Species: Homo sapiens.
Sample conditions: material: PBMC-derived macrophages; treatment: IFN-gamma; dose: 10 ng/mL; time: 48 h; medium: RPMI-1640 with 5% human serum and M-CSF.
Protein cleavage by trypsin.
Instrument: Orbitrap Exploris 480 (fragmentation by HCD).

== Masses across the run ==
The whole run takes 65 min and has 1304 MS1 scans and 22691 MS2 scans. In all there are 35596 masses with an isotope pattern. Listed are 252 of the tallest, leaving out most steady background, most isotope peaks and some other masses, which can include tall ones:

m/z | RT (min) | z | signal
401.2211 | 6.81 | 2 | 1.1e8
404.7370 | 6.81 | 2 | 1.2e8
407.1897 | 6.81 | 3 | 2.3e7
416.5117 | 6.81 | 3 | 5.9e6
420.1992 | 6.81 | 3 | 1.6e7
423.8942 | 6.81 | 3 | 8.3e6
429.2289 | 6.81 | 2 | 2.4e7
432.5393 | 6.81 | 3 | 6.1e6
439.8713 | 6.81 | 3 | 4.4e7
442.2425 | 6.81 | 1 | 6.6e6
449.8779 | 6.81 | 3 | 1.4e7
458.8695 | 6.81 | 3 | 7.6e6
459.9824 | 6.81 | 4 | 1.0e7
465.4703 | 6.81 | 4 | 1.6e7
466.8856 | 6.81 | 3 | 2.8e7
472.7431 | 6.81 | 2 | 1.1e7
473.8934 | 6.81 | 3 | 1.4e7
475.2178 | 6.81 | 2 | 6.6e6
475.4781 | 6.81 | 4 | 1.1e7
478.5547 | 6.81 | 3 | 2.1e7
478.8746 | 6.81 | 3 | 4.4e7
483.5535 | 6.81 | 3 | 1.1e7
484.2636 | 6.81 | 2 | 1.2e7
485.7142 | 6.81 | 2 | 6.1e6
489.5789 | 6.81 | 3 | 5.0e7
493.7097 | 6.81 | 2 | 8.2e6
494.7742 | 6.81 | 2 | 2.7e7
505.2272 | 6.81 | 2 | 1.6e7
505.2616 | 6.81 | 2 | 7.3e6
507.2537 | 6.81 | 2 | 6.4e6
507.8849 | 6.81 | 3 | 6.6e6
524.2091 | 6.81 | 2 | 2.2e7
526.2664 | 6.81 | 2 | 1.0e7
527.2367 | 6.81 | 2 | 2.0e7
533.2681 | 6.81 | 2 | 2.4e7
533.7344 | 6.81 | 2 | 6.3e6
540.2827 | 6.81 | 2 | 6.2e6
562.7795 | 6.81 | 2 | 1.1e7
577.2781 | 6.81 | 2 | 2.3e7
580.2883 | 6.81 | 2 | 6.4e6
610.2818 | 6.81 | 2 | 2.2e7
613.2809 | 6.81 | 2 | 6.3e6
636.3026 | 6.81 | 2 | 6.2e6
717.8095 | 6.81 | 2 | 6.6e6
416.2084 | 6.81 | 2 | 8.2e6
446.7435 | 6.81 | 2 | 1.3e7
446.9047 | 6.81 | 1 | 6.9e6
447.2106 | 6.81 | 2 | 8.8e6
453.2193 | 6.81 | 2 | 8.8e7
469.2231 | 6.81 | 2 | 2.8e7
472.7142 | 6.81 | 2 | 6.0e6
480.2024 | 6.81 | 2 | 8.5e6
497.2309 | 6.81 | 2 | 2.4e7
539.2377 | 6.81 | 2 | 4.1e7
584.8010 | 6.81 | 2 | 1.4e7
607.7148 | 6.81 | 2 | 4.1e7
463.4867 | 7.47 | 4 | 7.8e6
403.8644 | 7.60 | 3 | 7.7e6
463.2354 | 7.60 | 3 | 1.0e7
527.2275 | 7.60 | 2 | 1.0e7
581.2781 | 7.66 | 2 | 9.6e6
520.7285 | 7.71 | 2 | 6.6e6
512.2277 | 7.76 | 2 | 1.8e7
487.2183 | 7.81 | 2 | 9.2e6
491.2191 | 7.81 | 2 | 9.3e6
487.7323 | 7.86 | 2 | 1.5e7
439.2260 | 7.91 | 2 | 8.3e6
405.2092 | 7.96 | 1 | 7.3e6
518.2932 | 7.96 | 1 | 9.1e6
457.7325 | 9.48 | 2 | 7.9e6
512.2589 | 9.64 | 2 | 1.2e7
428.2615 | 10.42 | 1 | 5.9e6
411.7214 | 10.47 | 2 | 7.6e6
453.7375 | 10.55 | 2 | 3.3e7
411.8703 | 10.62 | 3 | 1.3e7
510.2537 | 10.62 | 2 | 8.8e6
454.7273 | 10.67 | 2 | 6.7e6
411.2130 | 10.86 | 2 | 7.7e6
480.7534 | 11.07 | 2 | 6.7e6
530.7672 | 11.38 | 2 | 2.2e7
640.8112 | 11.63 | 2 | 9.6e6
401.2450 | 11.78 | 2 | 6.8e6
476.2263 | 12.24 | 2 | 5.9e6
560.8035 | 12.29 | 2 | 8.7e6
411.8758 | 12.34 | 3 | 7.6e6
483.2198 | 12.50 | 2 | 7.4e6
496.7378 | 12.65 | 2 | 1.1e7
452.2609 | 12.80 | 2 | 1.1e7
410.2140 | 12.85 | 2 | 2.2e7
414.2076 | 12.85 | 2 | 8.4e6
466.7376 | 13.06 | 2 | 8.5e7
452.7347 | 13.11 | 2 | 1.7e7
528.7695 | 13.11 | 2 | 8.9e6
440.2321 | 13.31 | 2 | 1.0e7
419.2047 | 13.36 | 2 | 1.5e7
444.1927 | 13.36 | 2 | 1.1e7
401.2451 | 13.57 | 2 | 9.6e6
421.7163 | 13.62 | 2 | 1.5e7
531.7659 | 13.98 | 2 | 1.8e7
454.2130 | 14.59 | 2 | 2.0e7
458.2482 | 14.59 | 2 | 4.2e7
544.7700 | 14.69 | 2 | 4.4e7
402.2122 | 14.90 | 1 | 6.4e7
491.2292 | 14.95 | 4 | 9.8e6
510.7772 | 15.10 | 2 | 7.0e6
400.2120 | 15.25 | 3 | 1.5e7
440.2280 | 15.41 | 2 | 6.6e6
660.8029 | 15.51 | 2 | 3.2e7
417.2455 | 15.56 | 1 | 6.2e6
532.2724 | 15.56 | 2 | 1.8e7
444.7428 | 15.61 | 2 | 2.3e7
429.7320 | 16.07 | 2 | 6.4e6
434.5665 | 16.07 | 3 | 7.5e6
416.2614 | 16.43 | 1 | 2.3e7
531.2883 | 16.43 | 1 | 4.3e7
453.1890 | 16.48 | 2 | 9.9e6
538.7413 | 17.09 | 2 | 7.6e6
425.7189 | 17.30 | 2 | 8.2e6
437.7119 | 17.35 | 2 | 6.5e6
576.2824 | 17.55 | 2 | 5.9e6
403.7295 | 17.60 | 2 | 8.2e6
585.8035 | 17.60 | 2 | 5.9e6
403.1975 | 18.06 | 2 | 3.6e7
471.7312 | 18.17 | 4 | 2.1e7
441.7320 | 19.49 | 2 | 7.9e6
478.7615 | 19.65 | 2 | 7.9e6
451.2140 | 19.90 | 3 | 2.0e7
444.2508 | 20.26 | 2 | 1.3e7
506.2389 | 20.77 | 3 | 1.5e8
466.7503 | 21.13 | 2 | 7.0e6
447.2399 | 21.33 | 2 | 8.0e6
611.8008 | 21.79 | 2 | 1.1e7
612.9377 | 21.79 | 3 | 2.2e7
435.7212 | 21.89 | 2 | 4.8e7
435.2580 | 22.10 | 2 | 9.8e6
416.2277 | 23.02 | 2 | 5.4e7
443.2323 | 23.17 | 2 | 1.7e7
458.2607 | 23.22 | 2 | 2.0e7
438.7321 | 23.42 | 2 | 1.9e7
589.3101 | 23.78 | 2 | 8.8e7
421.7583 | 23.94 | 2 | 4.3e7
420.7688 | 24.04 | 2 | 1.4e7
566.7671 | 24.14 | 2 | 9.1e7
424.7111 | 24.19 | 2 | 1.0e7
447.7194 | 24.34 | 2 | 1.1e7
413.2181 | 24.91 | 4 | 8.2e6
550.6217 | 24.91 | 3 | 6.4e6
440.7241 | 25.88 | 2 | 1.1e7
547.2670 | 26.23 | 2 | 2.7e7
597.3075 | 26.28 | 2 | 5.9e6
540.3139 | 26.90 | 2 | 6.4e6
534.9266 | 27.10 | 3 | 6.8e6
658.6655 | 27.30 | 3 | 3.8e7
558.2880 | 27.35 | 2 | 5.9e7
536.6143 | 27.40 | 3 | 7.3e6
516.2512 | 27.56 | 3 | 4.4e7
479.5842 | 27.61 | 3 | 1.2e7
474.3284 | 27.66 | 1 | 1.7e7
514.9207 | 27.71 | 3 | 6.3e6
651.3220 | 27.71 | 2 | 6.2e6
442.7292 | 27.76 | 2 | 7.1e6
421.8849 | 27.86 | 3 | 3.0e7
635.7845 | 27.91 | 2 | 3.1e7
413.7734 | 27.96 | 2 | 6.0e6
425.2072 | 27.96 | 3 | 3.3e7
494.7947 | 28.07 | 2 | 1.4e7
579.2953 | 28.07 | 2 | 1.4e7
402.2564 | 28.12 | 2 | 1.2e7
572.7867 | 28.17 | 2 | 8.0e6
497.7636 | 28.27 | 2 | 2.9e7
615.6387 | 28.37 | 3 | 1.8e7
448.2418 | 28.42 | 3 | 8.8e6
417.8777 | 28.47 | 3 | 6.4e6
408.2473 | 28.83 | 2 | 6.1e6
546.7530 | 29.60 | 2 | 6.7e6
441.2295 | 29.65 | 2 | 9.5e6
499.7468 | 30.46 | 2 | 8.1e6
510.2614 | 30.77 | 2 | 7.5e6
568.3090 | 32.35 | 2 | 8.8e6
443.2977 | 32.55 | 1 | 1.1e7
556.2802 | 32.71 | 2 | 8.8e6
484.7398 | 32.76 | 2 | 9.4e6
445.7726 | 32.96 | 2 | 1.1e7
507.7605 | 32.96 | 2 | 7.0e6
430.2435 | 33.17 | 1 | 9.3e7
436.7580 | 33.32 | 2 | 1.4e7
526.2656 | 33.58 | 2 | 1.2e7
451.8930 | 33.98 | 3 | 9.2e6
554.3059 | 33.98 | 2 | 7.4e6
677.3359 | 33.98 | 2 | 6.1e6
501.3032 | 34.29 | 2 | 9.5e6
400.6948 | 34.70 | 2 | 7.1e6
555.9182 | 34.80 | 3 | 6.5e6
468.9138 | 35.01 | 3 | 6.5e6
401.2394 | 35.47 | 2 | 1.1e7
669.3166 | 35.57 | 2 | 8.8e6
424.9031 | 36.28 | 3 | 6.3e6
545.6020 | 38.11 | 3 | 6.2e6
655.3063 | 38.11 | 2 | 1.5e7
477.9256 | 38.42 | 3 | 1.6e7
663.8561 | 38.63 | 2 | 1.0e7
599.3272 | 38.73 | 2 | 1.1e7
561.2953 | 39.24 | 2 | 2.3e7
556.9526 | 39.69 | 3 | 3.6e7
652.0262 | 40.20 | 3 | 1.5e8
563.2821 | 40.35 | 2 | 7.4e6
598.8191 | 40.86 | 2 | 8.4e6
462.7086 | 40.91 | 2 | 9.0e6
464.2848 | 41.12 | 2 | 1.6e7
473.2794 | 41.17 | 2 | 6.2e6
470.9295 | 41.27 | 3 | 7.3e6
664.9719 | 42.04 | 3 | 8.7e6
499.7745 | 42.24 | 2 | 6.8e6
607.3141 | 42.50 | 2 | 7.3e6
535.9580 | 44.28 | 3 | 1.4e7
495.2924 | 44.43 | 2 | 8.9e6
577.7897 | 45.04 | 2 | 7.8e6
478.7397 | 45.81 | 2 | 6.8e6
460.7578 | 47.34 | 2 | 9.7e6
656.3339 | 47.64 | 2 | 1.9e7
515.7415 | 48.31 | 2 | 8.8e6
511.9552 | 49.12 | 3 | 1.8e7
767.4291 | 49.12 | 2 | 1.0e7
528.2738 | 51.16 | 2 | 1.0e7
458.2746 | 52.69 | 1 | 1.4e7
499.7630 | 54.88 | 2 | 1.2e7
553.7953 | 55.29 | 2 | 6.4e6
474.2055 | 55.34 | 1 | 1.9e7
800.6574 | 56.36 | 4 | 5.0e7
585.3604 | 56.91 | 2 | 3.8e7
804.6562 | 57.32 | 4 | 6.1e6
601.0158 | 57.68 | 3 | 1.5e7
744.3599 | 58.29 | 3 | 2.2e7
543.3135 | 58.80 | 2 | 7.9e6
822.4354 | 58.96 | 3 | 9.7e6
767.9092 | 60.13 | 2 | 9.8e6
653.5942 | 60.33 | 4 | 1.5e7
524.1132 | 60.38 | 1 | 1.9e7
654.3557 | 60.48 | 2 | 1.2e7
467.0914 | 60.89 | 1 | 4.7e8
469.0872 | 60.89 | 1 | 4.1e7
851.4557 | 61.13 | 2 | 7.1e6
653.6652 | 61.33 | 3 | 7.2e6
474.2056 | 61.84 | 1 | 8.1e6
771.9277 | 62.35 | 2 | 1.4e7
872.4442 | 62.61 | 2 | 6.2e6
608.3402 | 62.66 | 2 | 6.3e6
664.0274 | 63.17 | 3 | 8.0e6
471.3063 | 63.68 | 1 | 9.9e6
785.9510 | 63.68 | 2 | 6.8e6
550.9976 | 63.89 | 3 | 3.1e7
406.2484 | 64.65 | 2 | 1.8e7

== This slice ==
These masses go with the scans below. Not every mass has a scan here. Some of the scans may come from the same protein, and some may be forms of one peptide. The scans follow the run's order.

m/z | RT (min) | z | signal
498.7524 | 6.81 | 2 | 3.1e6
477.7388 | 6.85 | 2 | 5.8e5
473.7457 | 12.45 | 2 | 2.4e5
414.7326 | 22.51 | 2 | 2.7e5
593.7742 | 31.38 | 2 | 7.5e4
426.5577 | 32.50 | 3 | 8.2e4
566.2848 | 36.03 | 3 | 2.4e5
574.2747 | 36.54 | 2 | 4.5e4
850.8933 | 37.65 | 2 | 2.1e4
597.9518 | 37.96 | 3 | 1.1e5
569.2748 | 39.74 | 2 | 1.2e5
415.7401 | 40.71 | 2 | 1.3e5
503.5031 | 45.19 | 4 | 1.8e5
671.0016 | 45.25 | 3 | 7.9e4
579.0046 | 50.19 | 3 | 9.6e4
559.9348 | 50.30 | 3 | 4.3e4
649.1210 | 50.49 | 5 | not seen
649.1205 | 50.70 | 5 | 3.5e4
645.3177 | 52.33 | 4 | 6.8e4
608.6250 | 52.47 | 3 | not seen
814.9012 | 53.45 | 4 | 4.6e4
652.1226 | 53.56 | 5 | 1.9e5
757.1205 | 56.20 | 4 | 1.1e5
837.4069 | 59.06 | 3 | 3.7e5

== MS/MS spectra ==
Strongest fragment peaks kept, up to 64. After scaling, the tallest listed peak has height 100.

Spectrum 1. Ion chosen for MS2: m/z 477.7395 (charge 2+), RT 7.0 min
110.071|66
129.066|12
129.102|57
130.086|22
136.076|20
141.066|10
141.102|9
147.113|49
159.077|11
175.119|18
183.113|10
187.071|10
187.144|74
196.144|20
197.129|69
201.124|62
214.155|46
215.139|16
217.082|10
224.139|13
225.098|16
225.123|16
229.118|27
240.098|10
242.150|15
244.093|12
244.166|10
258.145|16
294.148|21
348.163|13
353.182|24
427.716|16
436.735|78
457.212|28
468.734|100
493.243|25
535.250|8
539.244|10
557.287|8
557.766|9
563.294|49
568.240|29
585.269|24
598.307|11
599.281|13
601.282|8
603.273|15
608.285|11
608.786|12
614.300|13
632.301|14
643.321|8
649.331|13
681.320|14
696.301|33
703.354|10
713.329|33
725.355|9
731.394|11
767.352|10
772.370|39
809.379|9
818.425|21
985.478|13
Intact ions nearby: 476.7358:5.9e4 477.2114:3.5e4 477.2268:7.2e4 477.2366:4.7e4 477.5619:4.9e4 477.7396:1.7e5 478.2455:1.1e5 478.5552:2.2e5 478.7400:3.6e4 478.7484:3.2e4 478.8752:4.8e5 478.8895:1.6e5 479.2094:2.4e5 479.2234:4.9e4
Match: QIQQYM(+15.99)K
Confidence: 0.99
Runners-up: none
From: Heat shock 70 kDa protein 4 (HSPA4, P34932)
Fragment annotation:
- y1-H2O, 129.102
- y1-NH3, 130.086
- Imm-Y, 136.076
- y1, 147.113
- a2, 214.155
- b2-H2O, 224.139
- b2-NH3, 225.123
- b2, 242.150
- y2, 294.148
- b3-NH3, 353.182
- y3, 457.212
- precursor-H2O++, 468.734
- y4-NH3, 568.240
- y4, 585.269
- b5-H2O, 643.321
- y5-CH4SO, 649.331
- y5-NH3, 696.301
- y5, 713.329
- y6-NH3, 809.379

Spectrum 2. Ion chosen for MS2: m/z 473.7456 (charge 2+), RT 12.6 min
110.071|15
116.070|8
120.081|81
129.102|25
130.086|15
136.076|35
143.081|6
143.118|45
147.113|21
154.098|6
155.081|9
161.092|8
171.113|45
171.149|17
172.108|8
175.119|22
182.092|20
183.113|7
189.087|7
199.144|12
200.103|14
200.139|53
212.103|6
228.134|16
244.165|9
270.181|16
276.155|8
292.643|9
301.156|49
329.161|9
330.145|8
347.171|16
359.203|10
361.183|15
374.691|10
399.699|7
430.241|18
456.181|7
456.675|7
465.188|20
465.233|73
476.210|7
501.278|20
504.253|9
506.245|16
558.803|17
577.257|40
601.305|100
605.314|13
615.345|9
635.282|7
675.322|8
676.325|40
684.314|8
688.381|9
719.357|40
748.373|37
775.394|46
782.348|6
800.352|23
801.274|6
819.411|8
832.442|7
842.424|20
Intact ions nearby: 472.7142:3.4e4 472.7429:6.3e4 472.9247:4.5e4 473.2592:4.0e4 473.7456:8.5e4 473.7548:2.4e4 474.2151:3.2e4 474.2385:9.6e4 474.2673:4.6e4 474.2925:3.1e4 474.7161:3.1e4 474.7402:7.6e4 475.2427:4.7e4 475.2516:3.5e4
Match: NLNVTEEK
Confidence: 0.90
Runners-up: none
From: Superoxide dismutase [Mn], mitochondrial (SOD2, P04179)
Fragment annotation:
- y1-H2O, 129.102
- y1-NH3, 130.086
- y1, 147.113
- a2, 200.139
- b2, 228.134
- y2, 276.155
- precursor-NH3++, 465.233
- y4, 506.245
- y5, 605.314
- y6, 719.357
- y7, 832.442

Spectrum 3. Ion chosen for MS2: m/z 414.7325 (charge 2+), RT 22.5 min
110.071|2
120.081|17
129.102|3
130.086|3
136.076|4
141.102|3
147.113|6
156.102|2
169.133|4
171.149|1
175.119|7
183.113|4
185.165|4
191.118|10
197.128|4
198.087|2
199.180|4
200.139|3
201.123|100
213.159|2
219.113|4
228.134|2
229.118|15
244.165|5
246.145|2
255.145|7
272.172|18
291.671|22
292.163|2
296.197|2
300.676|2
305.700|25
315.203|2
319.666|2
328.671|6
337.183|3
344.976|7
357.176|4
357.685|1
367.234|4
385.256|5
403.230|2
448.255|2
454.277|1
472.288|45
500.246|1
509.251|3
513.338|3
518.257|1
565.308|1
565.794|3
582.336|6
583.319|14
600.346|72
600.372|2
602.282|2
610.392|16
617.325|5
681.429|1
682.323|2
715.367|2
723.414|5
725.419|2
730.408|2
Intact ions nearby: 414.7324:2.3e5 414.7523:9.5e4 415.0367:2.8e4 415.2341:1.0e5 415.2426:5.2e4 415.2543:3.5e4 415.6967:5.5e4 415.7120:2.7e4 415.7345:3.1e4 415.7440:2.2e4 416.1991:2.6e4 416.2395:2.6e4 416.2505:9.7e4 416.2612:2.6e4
Match: DIQSLPR
Confidence: 0.99
Runners-up: none
From: EH domain-containing protein 1 (EHD1, Q9H4M9) (or a close relative)
Fragment annotation:
- y1, 175.119
- a2, 201.123
- y4-NH3++, 228.134
- b2, 229.118
- y2-NH3, 255.145
- y2, 272.172
- y5-H2O++, 291.671
- y5-NH3++, 292.163
- y5++, 300.676
- b3, 357.176
- y3, 385.256
- y4-H2O, 454.277
- y4, 472.288
- y5-H2O, 582.336
- y5-NH3, 583.319
- y5, 600.346

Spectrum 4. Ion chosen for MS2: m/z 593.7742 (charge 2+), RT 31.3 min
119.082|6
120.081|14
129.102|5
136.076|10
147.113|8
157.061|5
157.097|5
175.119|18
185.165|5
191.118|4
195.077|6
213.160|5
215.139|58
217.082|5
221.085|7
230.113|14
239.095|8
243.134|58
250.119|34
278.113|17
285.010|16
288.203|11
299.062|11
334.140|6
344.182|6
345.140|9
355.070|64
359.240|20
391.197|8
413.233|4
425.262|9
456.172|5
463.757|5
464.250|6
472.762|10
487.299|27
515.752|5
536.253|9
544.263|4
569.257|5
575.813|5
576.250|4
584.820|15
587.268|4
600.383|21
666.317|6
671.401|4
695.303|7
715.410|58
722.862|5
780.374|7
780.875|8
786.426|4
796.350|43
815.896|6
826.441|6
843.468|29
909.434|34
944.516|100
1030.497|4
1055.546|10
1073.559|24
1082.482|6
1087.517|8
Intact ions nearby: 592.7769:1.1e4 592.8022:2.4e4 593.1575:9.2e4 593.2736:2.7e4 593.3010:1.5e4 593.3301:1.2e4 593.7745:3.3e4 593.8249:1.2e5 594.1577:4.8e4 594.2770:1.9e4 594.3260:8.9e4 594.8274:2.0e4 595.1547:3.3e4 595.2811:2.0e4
Match: NYITM(+31.99)DELR
Confidence: 0.90
Runners-up: none
From: Alpha-actinin-1 (ACTN1, P12814)
Fragment annotation:
- Imm-Y, 136.076
- y1, 175.119
- a2, 250.119
- b2, 278.113
- y2, 288.203
- b3, 391.197
- y5, 695.303
- y6, 796.350
- y7, 909.434

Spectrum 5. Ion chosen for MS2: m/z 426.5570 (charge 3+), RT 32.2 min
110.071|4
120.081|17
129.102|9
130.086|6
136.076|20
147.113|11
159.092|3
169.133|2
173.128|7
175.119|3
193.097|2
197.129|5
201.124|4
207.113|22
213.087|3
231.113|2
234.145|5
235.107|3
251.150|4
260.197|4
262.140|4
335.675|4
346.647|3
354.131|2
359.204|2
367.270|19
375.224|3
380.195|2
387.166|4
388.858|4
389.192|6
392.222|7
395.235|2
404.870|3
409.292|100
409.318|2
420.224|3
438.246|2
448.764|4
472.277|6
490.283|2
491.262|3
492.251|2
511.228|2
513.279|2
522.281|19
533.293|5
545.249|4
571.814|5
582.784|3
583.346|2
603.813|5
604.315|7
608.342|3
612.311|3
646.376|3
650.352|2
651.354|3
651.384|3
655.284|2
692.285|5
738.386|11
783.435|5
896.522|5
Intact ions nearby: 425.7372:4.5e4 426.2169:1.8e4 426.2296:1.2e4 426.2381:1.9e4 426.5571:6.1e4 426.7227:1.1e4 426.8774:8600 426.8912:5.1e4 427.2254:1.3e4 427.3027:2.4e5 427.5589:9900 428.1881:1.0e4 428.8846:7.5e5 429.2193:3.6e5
Match: AYM(+15.99)LHIGTLDK
Confidence: 0.99
Runners-up: none
From: Proline-serine-threonine phosphatase-interacting protein 2 (PSTPIP2, Q9H939)
Fragment annotation:
- Imm-H, 110.071
- y1-H2O, 129.102
- y1-NH3, 130.086
- Imm-Y, 136.076
- y1, 147.113
- a2, 207.113
- b2, 235.107
- y2, 262.140
- y3, 375.224
- y7++, 392.222
- y8++, 448.764
- y9-CH4SO++, 490.283
- y9-H2O++, 513.279
- y9++, 522.281
- y5, 533.293
- y10-CH4SO++, 571.814
- y10++, 603.813
- y10++ M+1, 604.315
- y6, 646.376
- y7, 783.435
- y8, 896.522

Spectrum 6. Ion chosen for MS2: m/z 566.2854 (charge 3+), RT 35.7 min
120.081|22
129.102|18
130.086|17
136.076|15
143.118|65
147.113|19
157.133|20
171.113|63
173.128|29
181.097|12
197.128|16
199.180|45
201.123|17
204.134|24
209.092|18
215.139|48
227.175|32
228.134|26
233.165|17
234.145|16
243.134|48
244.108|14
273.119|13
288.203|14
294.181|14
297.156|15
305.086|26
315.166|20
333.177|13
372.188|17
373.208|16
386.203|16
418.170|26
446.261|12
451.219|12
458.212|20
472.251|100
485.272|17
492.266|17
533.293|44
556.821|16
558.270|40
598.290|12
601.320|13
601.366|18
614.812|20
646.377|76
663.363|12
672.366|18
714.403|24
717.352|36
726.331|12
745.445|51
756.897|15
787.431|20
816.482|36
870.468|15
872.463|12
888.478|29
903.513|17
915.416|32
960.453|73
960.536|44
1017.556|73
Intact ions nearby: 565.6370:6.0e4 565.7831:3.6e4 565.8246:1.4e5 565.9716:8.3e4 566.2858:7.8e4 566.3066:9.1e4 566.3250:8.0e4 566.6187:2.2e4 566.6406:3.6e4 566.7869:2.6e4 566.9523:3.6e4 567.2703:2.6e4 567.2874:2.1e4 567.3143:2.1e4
Match: EPLEISISQDVHDSK
Confidence: 0.90
Runners-up: none
From: Intermembrane lipid transfer protein VPS13C (VPS13C, Q709C8)
Fragment annotation:
- y1-H2O, 129.102
- y1-NH3, 130.086
- y1, 147.113
- b2-H2O, 209.092
- y2, 234.145
- b4-H2O, 451.219
- y8++, 458.212
- y10++, 558.270
- y11++, 614.812
- y8, 915.416

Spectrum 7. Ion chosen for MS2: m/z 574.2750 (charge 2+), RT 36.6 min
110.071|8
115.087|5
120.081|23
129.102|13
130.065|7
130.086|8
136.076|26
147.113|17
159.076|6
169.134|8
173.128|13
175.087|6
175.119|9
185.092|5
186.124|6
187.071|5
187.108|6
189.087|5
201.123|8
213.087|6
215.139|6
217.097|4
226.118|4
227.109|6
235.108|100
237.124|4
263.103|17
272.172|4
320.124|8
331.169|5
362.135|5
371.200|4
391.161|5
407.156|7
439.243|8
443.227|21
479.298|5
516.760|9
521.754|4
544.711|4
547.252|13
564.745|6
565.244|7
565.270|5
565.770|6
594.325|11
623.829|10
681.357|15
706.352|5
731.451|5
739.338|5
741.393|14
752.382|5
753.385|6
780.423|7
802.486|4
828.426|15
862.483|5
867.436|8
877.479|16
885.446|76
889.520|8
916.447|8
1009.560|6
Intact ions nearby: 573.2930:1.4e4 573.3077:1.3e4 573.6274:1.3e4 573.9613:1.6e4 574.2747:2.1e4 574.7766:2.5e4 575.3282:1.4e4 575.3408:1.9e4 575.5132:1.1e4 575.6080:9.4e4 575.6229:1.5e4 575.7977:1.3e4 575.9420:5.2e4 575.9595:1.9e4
Match: DFGSFDK(+57.02)FK
Confidence: 0.70
Runners-up: none
From: Superoxide dismutase [Mn], mitochondrial (SOD2, P04179), if the peptide is right
Fragment annotation:
- Imm-F, 120.081
- y1-H2O, 129.102
- y1-NH3, 130.086
- y1, 147.113
- a2, 235.108
- b2, 263.103
- b3, 320.124
- y5++, 371.200
- b4, 407.156
- y7++, 443.227
- y3, 479.298
- y8++, 516.760
- precursor-H2O++, 565.270
- precursor-H2O++ M+1, 565.770
- y4, 594.325
- y5, 741.393
- y6, 828.426
- y7-H2O, 867.436
- y7, 885.446

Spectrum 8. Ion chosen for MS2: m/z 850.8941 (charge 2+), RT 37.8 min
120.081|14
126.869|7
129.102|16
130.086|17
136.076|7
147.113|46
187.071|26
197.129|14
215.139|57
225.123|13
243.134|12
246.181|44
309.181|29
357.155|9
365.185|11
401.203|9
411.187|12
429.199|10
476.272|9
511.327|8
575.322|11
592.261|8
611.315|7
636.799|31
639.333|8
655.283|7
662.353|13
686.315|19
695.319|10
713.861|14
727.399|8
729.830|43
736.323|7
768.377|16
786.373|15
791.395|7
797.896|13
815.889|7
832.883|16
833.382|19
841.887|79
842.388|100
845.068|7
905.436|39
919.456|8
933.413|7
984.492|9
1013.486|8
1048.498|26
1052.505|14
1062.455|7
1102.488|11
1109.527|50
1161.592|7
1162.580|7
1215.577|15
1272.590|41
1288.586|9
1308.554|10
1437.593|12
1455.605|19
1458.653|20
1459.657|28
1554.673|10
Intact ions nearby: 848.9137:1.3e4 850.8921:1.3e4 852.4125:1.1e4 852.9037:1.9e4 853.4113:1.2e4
Match: ELGEYGFHEYTEVK
Confidence: 0.99
Runners-up: none
From: Aldehyde dehydrogenase 1A1 (ALDH1A1, P00352)
Fragment annotation:
- Imm-F, 120.081
- y1-H2O, 129.102
- y1-NH3, 130.086
- Imm-Y, 136.076
- y1, 147.113
- internal GE, 187.071
- a2, 215.139
- b2-H2O, 225.123
- b2, 243.134
- y2, 246.181
- a4, 401.203
- b4-H2O, 411.187
- b4, 429.199
- y4, 476.272
- b5, 592.261
- y10++, 636.799
- y5, 639.333
- y12++, 729.830
- y6, 768.377
- y13++, 786.373
- precursor-H2O++, 841.887
- precursor-NH3++, 842.388
- y7, 905.436
- b8, 933.413
- y8, 1052.505
- b9, 1062.455
- y9, 1109.527
- y10, 1272.590
- b11-H2O, 1308.554
- b12-H2O, 1437.593
- b12, 1455.605
- y12, 1458.653
- y12 M+1, 1459.657
- b13, 1554.673

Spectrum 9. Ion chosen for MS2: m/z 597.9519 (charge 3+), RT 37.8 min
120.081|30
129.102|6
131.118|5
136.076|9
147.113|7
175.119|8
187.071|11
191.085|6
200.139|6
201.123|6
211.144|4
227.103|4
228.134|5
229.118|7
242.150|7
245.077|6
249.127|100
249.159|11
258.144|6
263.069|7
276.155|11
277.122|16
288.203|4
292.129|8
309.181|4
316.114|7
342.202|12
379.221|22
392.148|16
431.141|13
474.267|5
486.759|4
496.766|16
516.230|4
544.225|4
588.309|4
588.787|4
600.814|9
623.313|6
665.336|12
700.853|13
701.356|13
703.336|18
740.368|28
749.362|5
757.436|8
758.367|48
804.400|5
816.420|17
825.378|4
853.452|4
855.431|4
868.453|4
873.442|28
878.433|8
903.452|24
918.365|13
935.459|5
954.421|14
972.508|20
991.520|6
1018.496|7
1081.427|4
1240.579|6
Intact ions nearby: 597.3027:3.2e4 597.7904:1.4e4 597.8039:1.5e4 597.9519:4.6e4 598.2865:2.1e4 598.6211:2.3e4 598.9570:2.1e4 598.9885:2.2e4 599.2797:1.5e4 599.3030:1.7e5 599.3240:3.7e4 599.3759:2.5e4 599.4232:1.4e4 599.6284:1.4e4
Match: M(+31.99)LDAEDIVGTARPDEK
Confidence: 0.85
Runners-up: none
From: Alpha-actinin-1 (ACTN1, P12814)
Fragment annotation:
- y1-H2O, 129.102
- y1, 147.113
- internal DA, 187.071
- internal LD-CO, 201.123
- internal LD, 229.118
- internal ED, 245.077
- a2, 249.127
- y2-H2O, 258.144
- y2, 276.155
- b2, 277.122
- internal DAE, 316.114
- b3, 392.148
- internal DAED, 431.141
- y9++, 486.759
- y11++, 600.814
- y12++, 665.336
- y13++, 700.853
- y13++ M+1, 701.356
- y14-H2O++, 749.362
- y14++, 758.367
- y7, 816.420
- y8-H2O, 855.431
- y8, 873.442
- y9, 972.508

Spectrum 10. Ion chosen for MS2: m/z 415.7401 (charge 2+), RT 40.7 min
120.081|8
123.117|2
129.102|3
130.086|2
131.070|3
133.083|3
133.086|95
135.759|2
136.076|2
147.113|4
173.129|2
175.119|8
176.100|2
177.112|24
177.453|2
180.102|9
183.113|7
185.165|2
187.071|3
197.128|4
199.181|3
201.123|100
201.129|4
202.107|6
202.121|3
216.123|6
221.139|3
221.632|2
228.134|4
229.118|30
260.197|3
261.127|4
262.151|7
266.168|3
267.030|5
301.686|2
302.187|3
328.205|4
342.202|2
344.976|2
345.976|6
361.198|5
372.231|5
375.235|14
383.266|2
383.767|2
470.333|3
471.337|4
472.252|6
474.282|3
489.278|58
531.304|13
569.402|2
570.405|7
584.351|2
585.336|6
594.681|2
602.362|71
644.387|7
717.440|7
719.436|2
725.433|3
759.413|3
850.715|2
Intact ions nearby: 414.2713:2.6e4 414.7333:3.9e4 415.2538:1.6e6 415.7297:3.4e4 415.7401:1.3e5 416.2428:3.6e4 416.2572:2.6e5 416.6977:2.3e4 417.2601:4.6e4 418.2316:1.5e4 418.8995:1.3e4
Match: DLLNLSR
Confidence: 0.95
Runners-up: none
From: Proline-serine-threonine phosphatase-interacting protein 2 (PSTPIP2, Q9H939)
Fragment annotation:
- y1, 175.119
- a2, 201.123
- internal LN, 228.134
- b2, 229.118
- y2, 262.151
- y5++, 301.686
- b3, 342.202
- y3, 375.235
- y4-NH3, 472.252
- y4, 489.278
- y5-H2O, 584.351
- y5-NH3, 585.336
- y5, 602.362

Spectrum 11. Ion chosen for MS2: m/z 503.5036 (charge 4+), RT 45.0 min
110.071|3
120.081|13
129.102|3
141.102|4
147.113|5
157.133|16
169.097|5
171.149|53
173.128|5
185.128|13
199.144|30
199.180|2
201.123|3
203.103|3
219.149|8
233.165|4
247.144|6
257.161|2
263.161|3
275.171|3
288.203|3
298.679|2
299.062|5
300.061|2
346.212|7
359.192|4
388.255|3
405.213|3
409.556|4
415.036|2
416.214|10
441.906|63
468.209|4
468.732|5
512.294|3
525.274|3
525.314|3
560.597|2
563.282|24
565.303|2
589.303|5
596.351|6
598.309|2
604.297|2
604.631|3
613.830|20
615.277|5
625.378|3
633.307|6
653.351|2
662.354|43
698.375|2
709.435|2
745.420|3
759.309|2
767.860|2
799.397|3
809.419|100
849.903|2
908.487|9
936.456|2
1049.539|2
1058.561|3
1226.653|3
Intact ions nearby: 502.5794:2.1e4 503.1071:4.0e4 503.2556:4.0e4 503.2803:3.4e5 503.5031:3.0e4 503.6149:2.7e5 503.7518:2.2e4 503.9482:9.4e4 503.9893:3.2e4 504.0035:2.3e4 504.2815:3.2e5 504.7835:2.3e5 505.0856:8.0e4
Match: unidentified

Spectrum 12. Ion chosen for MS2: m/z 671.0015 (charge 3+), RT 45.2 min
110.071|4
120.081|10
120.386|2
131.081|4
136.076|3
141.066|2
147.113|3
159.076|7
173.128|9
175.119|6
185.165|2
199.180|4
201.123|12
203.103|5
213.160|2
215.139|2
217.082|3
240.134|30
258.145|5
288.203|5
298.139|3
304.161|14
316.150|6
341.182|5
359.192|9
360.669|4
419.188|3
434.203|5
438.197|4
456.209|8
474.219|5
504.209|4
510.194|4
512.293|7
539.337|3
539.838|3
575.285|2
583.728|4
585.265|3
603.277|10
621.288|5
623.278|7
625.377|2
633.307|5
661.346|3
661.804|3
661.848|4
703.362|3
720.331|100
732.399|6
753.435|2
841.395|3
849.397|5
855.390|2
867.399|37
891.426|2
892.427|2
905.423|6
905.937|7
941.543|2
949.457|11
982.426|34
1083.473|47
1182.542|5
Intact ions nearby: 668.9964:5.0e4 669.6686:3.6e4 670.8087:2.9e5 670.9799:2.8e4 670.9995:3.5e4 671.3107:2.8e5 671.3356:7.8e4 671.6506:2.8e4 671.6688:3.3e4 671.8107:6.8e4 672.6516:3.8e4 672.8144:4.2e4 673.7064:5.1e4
Match: ISIEM(+31.99)HGTLEDQLSHLR
Confidence: 0.40
Runners-up: none
From: Alpha-actinin-1 (ACTN1, P12814), if the peptide is right
Fragment annotation:
- Imm-H, 110.071
- a2, 173.128
- y1, 175.119
- b2, 201.123
- y2, 288.203
- y4, 512.293
- y5, 625.377
- y16+++, 633.307
- y12++, 703.362
- y6, 753.435
- y14++, 849.397
- y15++, 905.937
- y16++, 949.457

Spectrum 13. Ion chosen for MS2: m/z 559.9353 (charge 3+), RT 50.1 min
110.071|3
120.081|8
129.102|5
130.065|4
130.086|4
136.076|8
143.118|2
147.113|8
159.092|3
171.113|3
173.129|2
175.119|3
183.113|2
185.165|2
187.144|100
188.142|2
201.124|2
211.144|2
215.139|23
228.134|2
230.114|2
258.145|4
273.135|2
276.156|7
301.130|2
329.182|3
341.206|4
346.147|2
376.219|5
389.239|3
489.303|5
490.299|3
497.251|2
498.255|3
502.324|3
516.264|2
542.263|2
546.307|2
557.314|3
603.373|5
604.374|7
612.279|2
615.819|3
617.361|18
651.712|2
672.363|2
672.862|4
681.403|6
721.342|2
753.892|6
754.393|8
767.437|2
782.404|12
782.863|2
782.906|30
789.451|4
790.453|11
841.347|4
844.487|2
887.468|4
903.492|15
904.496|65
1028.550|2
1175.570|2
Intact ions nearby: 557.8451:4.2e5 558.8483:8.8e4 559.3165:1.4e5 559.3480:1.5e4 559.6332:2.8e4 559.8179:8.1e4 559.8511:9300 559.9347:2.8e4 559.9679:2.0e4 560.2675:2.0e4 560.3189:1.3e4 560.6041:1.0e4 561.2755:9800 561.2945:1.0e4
Match: IC(+57.02)DQW(+15.99)DNLGALTQK
Confidence: 0.35
Runners-up: none
From: Alpha-actinin-1 (ACTN1, P12814), if the peptide is right
Fragment annotation:
- y1-H2O, 129.102
- y1-NH3, 130.086
- y1, 147.113
- Imm-W, 159.092
- y2-NH3, 258.145
- y3, 376.219
- y4, 489.303
- y6, 617.361
- y13++, 782.863
- y8, 844.487

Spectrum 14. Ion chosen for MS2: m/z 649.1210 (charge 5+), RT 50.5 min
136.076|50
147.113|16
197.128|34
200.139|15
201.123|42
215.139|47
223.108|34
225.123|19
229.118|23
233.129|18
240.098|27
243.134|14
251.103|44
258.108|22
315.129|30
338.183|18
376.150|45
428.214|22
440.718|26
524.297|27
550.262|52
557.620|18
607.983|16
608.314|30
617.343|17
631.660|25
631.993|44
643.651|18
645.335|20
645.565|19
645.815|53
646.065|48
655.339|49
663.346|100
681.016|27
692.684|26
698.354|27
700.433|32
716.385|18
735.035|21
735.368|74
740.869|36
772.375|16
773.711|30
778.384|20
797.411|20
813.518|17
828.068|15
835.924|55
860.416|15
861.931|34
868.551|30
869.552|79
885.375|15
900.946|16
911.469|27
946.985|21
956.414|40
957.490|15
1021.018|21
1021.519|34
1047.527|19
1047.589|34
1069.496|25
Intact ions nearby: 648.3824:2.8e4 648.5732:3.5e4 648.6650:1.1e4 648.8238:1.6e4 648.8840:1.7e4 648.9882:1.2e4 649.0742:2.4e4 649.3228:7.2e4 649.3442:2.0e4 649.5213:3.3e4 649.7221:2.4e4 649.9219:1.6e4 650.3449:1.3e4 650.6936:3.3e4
Match: HSLPDLPYDYGALEPHIN(+0.98)AQIM(+15.99)QLHHSK
Confidence: 0.50
Runners-up: HSLPDLPYDYGALEPHINAQ(+0.98)IM(+15.99)QLHHSK - 0.10; HSLPDLPYDYGALEPHINAQIM(+15.99)Q(+0.98)LHHSK - 0.10
From: Superoxide dismutase [Mn], mitochondrial (SOD2, P04179), if the peptide is right
Fragment annotation (top candidate):
- Imm-Y, 136.076
- y1, 147.113
- internal N(+0.98)AQ, 315.129
- b3, 338.183
- internal PYD, 376.150
- internal IN(+0.98)AQ, 428.214
- b5, 550.262
- y14+++, 557.620
- b6-H2O, 645.335
- b6, 663.346
- y18+++, 681.016
- y19+++, 735.368
- y20+++, 773.711
- y21+++, 828.068
- y14++, 835.924
- y22+++, 860.416
- y18++, 1021.018
- y18++ M+1, 1021.519

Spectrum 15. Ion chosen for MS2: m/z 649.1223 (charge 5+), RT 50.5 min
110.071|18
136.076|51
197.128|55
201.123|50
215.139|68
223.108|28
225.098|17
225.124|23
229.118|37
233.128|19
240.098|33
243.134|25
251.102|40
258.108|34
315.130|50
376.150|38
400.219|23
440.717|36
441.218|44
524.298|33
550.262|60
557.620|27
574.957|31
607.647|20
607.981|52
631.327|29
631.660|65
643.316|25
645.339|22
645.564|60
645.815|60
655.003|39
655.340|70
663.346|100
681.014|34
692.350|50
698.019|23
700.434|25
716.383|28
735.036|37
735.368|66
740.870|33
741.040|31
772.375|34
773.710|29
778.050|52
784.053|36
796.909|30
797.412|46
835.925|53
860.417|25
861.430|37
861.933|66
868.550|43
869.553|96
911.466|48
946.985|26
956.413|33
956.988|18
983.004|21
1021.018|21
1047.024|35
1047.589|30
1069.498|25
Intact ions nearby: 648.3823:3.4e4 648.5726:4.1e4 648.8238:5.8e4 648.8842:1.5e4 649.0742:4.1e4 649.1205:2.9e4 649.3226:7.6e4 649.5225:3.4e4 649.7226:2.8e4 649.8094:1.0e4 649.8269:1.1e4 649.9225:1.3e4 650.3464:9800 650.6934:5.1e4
Match: HSLPDLPYDYGALEPHIN(+0.98)AQIM(+15.99)QLHHSK
Confidence: 0.55
Runners-up: HSLPDLPYDYGALEPHINAQ(+0.98)IM(+15.99)QLHHSK - 0.10; HSLPDLPYDYGALEPHINAQIM(+15.99)Q(+0.98)LHHSK - 0.10
From: Superoxide dismutase [Mn], mitochondrial (SOD2, P04179), if the peptide is right
Fragment annotation (top candidate):
- Imm-H, 110.071
- Imm-Y, 136.076
- b2, 225.098
- internal N(+0.98)AQ, 315.130
- internal PYD, 376.150
- b5, 550.262
- y14+++, 557.620
- b6-H2O, 645.339
- b6, 663.346
- y18+++, 681.014
- y19+++, 735.368
- y20+++, 773.710
- y14++, 835.925
- y22+++, 860.417
- y16++, 956.988
- y18++, 1021.018

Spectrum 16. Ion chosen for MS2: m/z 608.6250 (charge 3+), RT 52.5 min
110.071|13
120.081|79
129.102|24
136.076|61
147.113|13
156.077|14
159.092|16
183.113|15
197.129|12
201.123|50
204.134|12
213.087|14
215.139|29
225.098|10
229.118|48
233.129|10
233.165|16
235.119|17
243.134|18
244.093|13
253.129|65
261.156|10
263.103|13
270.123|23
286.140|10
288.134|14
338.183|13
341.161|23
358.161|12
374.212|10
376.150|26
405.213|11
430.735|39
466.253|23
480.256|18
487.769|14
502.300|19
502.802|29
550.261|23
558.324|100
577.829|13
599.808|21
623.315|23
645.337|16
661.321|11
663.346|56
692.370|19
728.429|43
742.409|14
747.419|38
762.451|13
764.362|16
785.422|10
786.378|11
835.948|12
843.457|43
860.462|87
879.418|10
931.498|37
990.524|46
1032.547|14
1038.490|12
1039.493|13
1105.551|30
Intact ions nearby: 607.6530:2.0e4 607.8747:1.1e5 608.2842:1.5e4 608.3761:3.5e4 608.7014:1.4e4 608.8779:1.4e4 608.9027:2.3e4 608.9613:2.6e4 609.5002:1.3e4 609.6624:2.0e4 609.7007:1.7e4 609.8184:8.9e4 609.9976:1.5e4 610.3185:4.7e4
Match: HSLPDLPYDYGALEPH
Confidence: 0.99
Runners-up: none
From: Superoxide dismutase [Mn], mitochondrial (SOD2, P04179)
Fragment annotation:
- Imm-H, 110.071
- Imm-Y, 136.076
- y1, 156.077
- b2, 225.098
- y2-H2O, 235.119
- y2, 253.129
- b3, 338.183
- b5, 550.261
- y6, 623.315
- b6-H2O, 645.337
- b6, 663.346
- y7, 786.378
- b9, 1038.490
- b9 M+1, 1039.493

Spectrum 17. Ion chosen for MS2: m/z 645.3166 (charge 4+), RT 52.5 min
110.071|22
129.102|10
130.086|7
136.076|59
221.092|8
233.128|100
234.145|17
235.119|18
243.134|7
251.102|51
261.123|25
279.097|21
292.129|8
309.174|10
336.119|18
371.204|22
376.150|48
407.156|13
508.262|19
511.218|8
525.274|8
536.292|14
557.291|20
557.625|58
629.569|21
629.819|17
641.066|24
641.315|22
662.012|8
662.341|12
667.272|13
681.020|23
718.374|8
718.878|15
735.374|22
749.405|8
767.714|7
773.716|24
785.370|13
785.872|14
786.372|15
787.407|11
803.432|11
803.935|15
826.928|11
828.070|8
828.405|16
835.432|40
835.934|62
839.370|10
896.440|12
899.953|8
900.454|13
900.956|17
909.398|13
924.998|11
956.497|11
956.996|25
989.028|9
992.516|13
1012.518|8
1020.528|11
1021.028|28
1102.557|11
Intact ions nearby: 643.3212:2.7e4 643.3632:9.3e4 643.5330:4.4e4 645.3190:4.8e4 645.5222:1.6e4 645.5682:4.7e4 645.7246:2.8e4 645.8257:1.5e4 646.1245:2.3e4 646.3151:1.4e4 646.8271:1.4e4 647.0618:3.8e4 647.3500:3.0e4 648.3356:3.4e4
Match: PYDYGALEPHINAQIM(+15.99)QLHHSK
Confidence: 0.99
Runners-up: none
From: Superoxide dismutase [Mn], mitochondrial (SOD2, P04179)
Fragment annotation:
- Imm-H, 110.071
- y1-H2O, 129.102
- y1-NH3, 130.086
- Imm-Y, 136.076
- internal YG, 221.092
- a2, 233.128
- y2, 234.145
- internal PH, 235.119
- internal LE, 243.134
- internal YD-CO, 251.102
- b2, 261.123
- internal YD, 279.097
- internal YGA, 292.129
- internal DYG, 336.119
- y3, 371.204
- b3, 376.150
- internal DYGA, 407.156
- y4, 508.262
- y14+++, 557.291
- precursor-NH3++++, 641.066
- precursor-NH3++++ M+1, 641.315
- b6, 667.272
- y12++, 718.374
- y6, 749.405
- b14++, 785.370
- b14++ M+1, 785.872
- b14++ M+2, 786.372
- y14-CH4SO++, 803.432
- y14-CH4SO++ M+1, 803.935
- y14++, 835.432
- y14++ M+1, 835.934
- y7, 896.440
- y15++, 899.953
- y15++ M+1, 900.454
- y15++ M+2, 900.956
- b8, 909.398
- y16++, 956.497
- y16++ M+1, 956.996
- y18++, 1020.528

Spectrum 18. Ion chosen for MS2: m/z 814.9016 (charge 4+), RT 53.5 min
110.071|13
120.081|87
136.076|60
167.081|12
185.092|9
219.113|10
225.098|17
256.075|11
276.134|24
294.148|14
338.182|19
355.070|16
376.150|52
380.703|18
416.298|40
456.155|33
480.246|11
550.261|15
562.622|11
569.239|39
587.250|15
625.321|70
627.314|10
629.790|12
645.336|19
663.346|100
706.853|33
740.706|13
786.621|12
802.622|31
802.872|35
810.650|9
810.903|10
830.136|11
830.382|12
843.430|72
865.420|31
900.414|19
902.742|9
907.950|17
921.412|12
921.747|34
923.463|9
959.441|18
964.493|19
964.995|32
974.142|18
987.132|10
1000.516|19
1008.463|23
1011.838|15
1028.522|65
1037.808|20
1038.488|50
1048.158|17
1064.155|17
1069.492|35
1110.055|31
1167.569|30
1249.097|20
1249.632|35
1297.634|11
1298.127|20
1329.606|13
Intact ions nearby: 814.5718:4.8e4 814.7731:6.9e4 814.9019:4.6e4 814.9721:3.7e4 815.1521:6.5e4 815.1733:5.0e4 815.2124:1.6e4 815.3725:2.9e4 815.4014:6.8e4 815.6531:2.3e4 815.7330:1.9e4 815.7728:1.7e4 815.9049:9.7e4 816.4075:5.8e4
Match: HSLPDLPYDYGALEP(+15.99)HINAQIM(+15.99)QLHHSK
Confidence: 0.10
Runners-up: HSLPDLPYDYGALEPHINAQIM(+15.99)QLH(+15.99)HSK - 0.10; HSLPDLPYDYGALEPHINAQIM(+15.99)QLHH(+15.99)SK - 0.10; HSLPDLPYDYGALEPH(+15.99)INAQIM(+15.99)QLHHSK - 0.10
From: Superoxide dismutase [Mn], mitochondrial (SOD2, P04179), if the peptide is right
Fragment annotation (top candidate):
- Imm-H, 110.071
- Imm-Y, 136.076
- b2, 225.098
- b3, 338.182
- internal PYD, 376.150
- b7++, 380.703
- b5, 550.261
- y14+++, 562.622
- b11++, 629.790
- b6-H2O, 645.336
- b6, 663.346
- precursor-NH3++++, 810.650
- precursor-NH3++++ M+1, 810.903
- y14++, 843.430
- y22+++, 865.420
- y15++, 907.950
- b8, 923.463
- y16++, 964.493
- y16++ M+1, 964.995
- y18++, 1028.522
- b9, 1038.488
- y19++, 1110.055
- y20++, 1167.569
- y21++, 1249.097
- y22++, 1297.634
- y22++ M+1, 1298.127
- b12, 1329.606

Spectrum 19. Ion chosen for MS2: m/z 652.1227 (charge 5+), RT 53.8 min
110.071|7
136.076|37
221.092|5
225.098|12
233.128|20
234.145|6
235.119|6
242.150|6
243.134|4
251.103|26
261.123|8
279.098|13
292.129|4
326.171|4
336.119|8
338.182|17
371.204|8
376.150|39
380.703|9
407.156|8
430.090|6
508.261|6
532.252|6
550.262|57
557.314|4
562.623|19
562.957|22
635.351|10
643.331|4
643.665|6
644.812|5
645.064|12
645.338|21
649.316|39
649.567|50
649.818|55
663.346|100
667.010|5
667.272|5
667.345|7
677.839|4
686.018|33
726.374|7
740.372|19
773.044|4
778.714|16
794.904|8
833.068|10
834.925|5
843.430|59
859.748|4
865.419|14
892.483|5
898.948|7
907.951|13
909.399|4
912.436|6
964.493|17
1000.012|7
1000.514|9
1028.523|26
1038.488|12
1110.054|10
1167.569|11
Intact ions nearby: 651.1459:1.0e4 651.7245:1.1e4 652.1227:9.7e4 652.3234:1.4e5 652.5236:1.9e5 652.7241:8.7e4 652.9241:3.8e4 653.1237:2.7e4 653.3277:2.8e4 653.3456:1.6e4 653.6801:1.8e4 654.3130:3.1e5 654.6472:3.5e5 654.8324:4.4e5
Compared with scan 16, this peptide measures about 1432.72 Da heavier. Shared peaks include that scan's b2, b3, b5, b6 and b9.
Match: HSLPDLPYDYGALEPHINAQIM(+31.99)QLHHSK
Confidence: 0.90
Runners-up: none
From: Superoxide dismutase [Mn], mitochondrial (SOD2, P04179)
Fragment annotation:
- Imm-H, 110.071
- Imm-Y, 136.076
- internal YG, 221.092
- b2, 225.098
- internal PY-CO, 233.128
- y2, 234.145
- internal PH, 235.119
- internal QI, 242.150
- internal LE, 243.134
- internal YD-CO, 251.103
- internal PY, 261.123
- internal YD, 279.098
- internal YGA, 292.129
- internal LPD, 326.171
- internal DYG, 336.119
- b3, 338.182
- y3, 371.204
- internal PYD, 376.150
- b7++, 380.703
- internal DYGA, 407.156
- y4, 508.261
- b5-H2O, 532.252
- b5, 550.262
- y14+++, 562.623
- y14+++ M+1, 562.957
- a6, 635.351
- y16+++, 643.331
- y16+++ M+1, 643.665
- b6-H2O, 645.338
- b6, 663.346
- y17+++, 667.010
- internal PYDYGA, 667.272
- y17+++ M+1, 667.345
- y18+++, 686.018
- y12++, 726.374
- y19+++, 740.372
- y20+++, 778.714
- y13++, 794.904
- y21+++, 833.068
- y14-NH3++, 834.925
- y14++, 843.430
- y22+++, 865.419
- y15-H2O++, 898.948
- y15++, 907.951
- y7, 912.436
- y16++, 964.493
- y17++, 1000.012
- y17++ M+1, 1000.514
- y18++, 1028.523
- b9, 1038.488
- y19++, 1110.054
- y20++, 1167.569

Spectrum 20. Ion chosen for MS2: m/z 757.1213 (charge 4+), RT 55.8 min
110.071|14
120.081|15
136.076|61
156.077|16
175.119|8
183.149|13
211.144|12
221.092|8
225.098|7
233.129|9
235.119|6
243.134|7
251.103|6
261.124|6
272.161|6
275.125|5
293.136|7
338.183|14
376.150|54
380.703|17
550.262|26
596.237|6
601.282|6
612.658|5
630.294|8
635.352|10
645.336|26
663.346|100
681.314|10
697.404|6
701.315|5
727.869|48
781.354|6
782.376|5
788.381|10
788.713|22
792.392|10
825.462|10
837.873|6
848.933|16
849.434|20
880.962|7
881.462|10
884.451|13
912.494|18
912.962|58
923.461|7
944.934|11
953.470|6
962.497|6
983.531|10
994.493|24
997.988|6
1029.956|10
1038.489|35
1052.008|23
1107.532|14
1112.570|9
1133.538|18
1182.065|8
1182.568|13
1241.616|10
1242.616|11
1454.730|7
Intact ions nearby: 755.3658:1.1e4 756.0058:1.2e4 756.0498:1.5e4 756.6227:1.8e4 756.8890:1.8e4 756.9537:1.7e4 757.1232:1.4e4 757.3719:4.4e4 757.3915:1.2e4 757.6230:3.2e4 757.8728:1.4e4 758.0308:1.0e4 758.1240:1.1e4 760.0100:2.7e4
Against scan 16, this peptide measures about 1201.60 Da heavier. Shared peaks include that scan's b2, b3, b5, b6, b9 and y1. Shifted by that mass: scan 16's y2 to 1454.730 (y12 here).
Match: HSLPDLPYDYGALEPHINAQIM(+15.99)QLHH
Confidence: 0.99
Runners-up: none
From: Superoxide dismutase [Mn], mitochondrial (SOD2, P04179)
Fragment annotation:
- Imm-H, 110.071
- y3+++, 136.076
- y1, 156.077
- internal LP-CO, 183.149
- internal LP, 211.144
- internal YG, 221.092
- b2, 225.098
- internal PY-CO, 233.129
- internal PH, 235.119
- internal LE, 243.134
- internal PY, 261.124
- y2-H2O, 275.125
- y2, 293.136
- b3, 338.183
- internal PYD, 376.150
- b7++, 380.703
- b5, 550.262
- internal PYDYG, 596.237
- b10++, 601.282
- a6, 635.352
- b6-H2O, 645.336
- b6, 663.346
- y5, 681.314
- internal PDLPYD, 701.315
- y12++, 727.869
- y20+++, 788.381
- y20+++ M+1, 788.713
- y13++, 792.392
- y14++, 848.933
- y14++ M+1, 849.434
- y16-CH4SO++, 880.962
- y16-CH4SO++ M+1, 881.462
- y15++, 884.451
- y16++, 912.962
- b8, 923.461
- y17-CH4SO++, 962.497
- y17++, 994.493
- b9, 1038.489
- y18++, 1052.008
- y9, 1107.532
- y19++, 1133.538
- y20++, 1182.065
- y20++ M+1, 1182.568
- y12, 1454.730

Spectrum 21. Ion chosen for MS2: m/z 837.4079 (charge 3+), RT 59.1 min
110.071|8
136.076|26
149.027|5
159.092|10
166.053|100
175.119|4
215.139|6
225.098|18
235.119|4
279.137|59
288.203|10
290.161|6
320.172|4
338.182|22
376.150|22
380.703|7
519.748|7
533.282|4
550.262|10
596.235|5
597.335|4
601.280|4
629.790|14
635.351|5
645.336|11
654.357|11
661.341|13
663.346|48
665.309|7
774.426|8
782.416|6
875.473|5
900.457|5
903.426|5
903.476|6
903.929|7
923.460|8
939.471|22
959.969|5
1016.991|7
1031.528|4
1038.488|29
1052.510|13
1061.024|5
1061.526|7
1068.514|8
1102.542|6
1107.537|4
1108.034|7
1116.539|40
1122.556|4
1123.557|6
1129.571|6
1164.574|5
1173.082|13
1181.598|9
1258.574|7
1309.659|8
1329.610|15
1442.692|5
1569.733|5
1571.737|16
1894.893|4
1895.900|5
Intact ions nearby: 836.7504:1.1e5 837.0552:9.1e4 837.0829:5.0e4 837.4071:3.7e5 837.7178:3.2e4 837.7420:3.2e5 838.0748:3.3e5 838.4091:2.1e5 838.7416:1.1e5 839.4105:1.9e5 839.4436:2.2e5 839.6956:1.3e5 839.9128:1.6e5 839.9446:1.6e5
Relative to scan 20, this peptide measures about 515.25 Da lighter. Shared peaks include scan 20's b2, b3, b5, b6, b7++, b8, b9 and b10++. Moved by the same mass: that scan's y12 to 939.471 (y8 here).
Match: HSLPDLPYDYGALEPHINAQIM(+15.99)
Confidence: 0.99
Runners-up: none
From: Superoxide dismutase [Mn], mitochondrial (SOD2, P04179)
Fragment annotation:
- Imm-H, 110.071
- Imm-Y, 136.076
- y1, 166.053
- y2-CH4SO, 215.139
- b2, 225.098
- internal PH, 235.119
- y2, 279.137
- b3-H2O, 320.172
- b3, 338.182
- internal PYD, 376.150
- b7++, 380.703
- b9++, 519.748
- internal PHINA, 533.282
- b5, 550.262
- internal PYDYG, 596.235
- b10++, 601.280
- b11++, 629.790
- a6, 635.351
- b6-H2O, 645.336
- internal PHINAQ, 661.341
- b6, 663.346
- b12++, 665.309
- y8-CH4SO, 875.473
- b16++, 903.426
- b16++ M+1, 903.929
- b8, 923.460
- y8, 939.471
- b17++, 959.969
- b18++, 1016.991
- b9, 1038.488
- b19++, 1052.510
- y9, 1068.514
- b20-H2O++, 1107.537
- b20-NH3++, 1108.034
- b20++, 1116.539
- y10-NH3, 1164.574
- b21++, 1173.082
- y10, 1181.598
- b11, 1258.574
- y12, 1309.659
- b12, 1329.610
- b13, 1442.692
- y14-H2O, 1569.733
- b14, 1571.737

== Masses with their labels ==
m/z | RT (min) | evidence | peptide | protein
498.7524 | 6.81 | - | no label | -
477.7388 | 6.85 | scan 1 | QIQQYM(+15.99)K | HSPA4
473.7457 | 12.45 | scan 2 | NLNVTEEK | SOD2
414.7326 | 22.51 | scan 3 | DIQSLPR | EHD1 (or a close relative)
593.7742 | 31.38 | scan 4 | NYITM(+31.99)DELR | ACTN1
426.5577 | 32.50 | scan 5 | AYM(+15.99)LHIGTLDK | PSTPIP2
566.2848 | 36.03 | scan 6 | EPLEISISQDVHDSK | VPS13C
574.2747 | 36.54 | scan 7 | DFGSFDK(+57.02)FK (uncertain) | SOD2, if the peptide is right
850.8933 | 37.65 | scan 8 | ELGEYGFHEYTEVK | ALDH1A1
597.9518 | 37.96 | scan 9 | M(+31.99)LDAEDIVGTARPDEK | ACTN1
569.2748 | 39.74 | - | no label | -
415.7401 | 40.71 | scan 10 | DLLNLSR | PSTPIP2
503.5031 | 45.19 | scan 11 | no label | -
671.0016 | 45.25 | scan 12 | ISIEM(+31.99)HGTLEDQLSHLR (only a guess) | ACTN1, if the peptide is right
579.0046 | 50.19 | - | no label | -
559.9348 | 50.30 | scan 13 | IC(+57.02)DQW(+15.99)DNLGALTQK (only a guess) | ACTN1, if the peptide is right
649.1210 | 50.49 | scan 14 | HSLPDLPYDYGALEPHIN(+0.98)AQIM(+15.99)QLHHSK (only a guess) | SOD2, if the peptide is right
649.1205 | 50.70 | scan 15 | HSLPDLPYDYGALEPHIN(+0.98)AQIM(+15.99)QLHHSK (uncertain) | SOD2, if the peptide is right
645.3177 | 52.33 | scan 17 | PYDYGALEPHINAQIM(+15.99)QLHHSK | SOD2
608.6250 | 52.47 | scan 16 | HSLPDLPYDYGALEPH | SOD2
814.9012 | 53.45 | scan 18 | HSLPDLPYDYGALEP(+15.99)HINAQIM(+15.99)QLHHSK (only a guess) | SOD2, if the peptide is right
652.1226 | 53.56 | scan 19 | HSLPDLPYDYGALEPHINAQIM(+31.99)QLHHSK | SOD2
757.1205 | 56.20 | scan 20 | HSLPDLPYDYGALEPHINAQIM(+15.99)QLHH | SOD2
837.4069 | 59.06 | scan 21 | HSLPDLPYDYGALEPHINAQIM(+15.99) | SOD2

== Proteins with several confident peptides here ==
- Scans 2, 16, 17, 19, 20 and 21: 6 peptides of Superoxide dismutase [Mn], mitochondrial (SOD2, P04179). These scans cover residues 26-53 and 61-68 of its 222 residues. Scans 7, 14, 15 and 18 may belong here too.
- Scans 4 and 9: 2 peptides of Alpha-actinin-1 (ACTN1, P12814). These scans cover residues 221-236 and 841-849 of its 892 residues. Scans 12 and 13 may belong here too.
- Scans 5 and 10: 2 peptides of Proline-serine-threonine phosphatase-interacting protein 2 (PSTPIP2, Q9H939). These scans cover residues 55-61 and 190-200 of its 334 residues.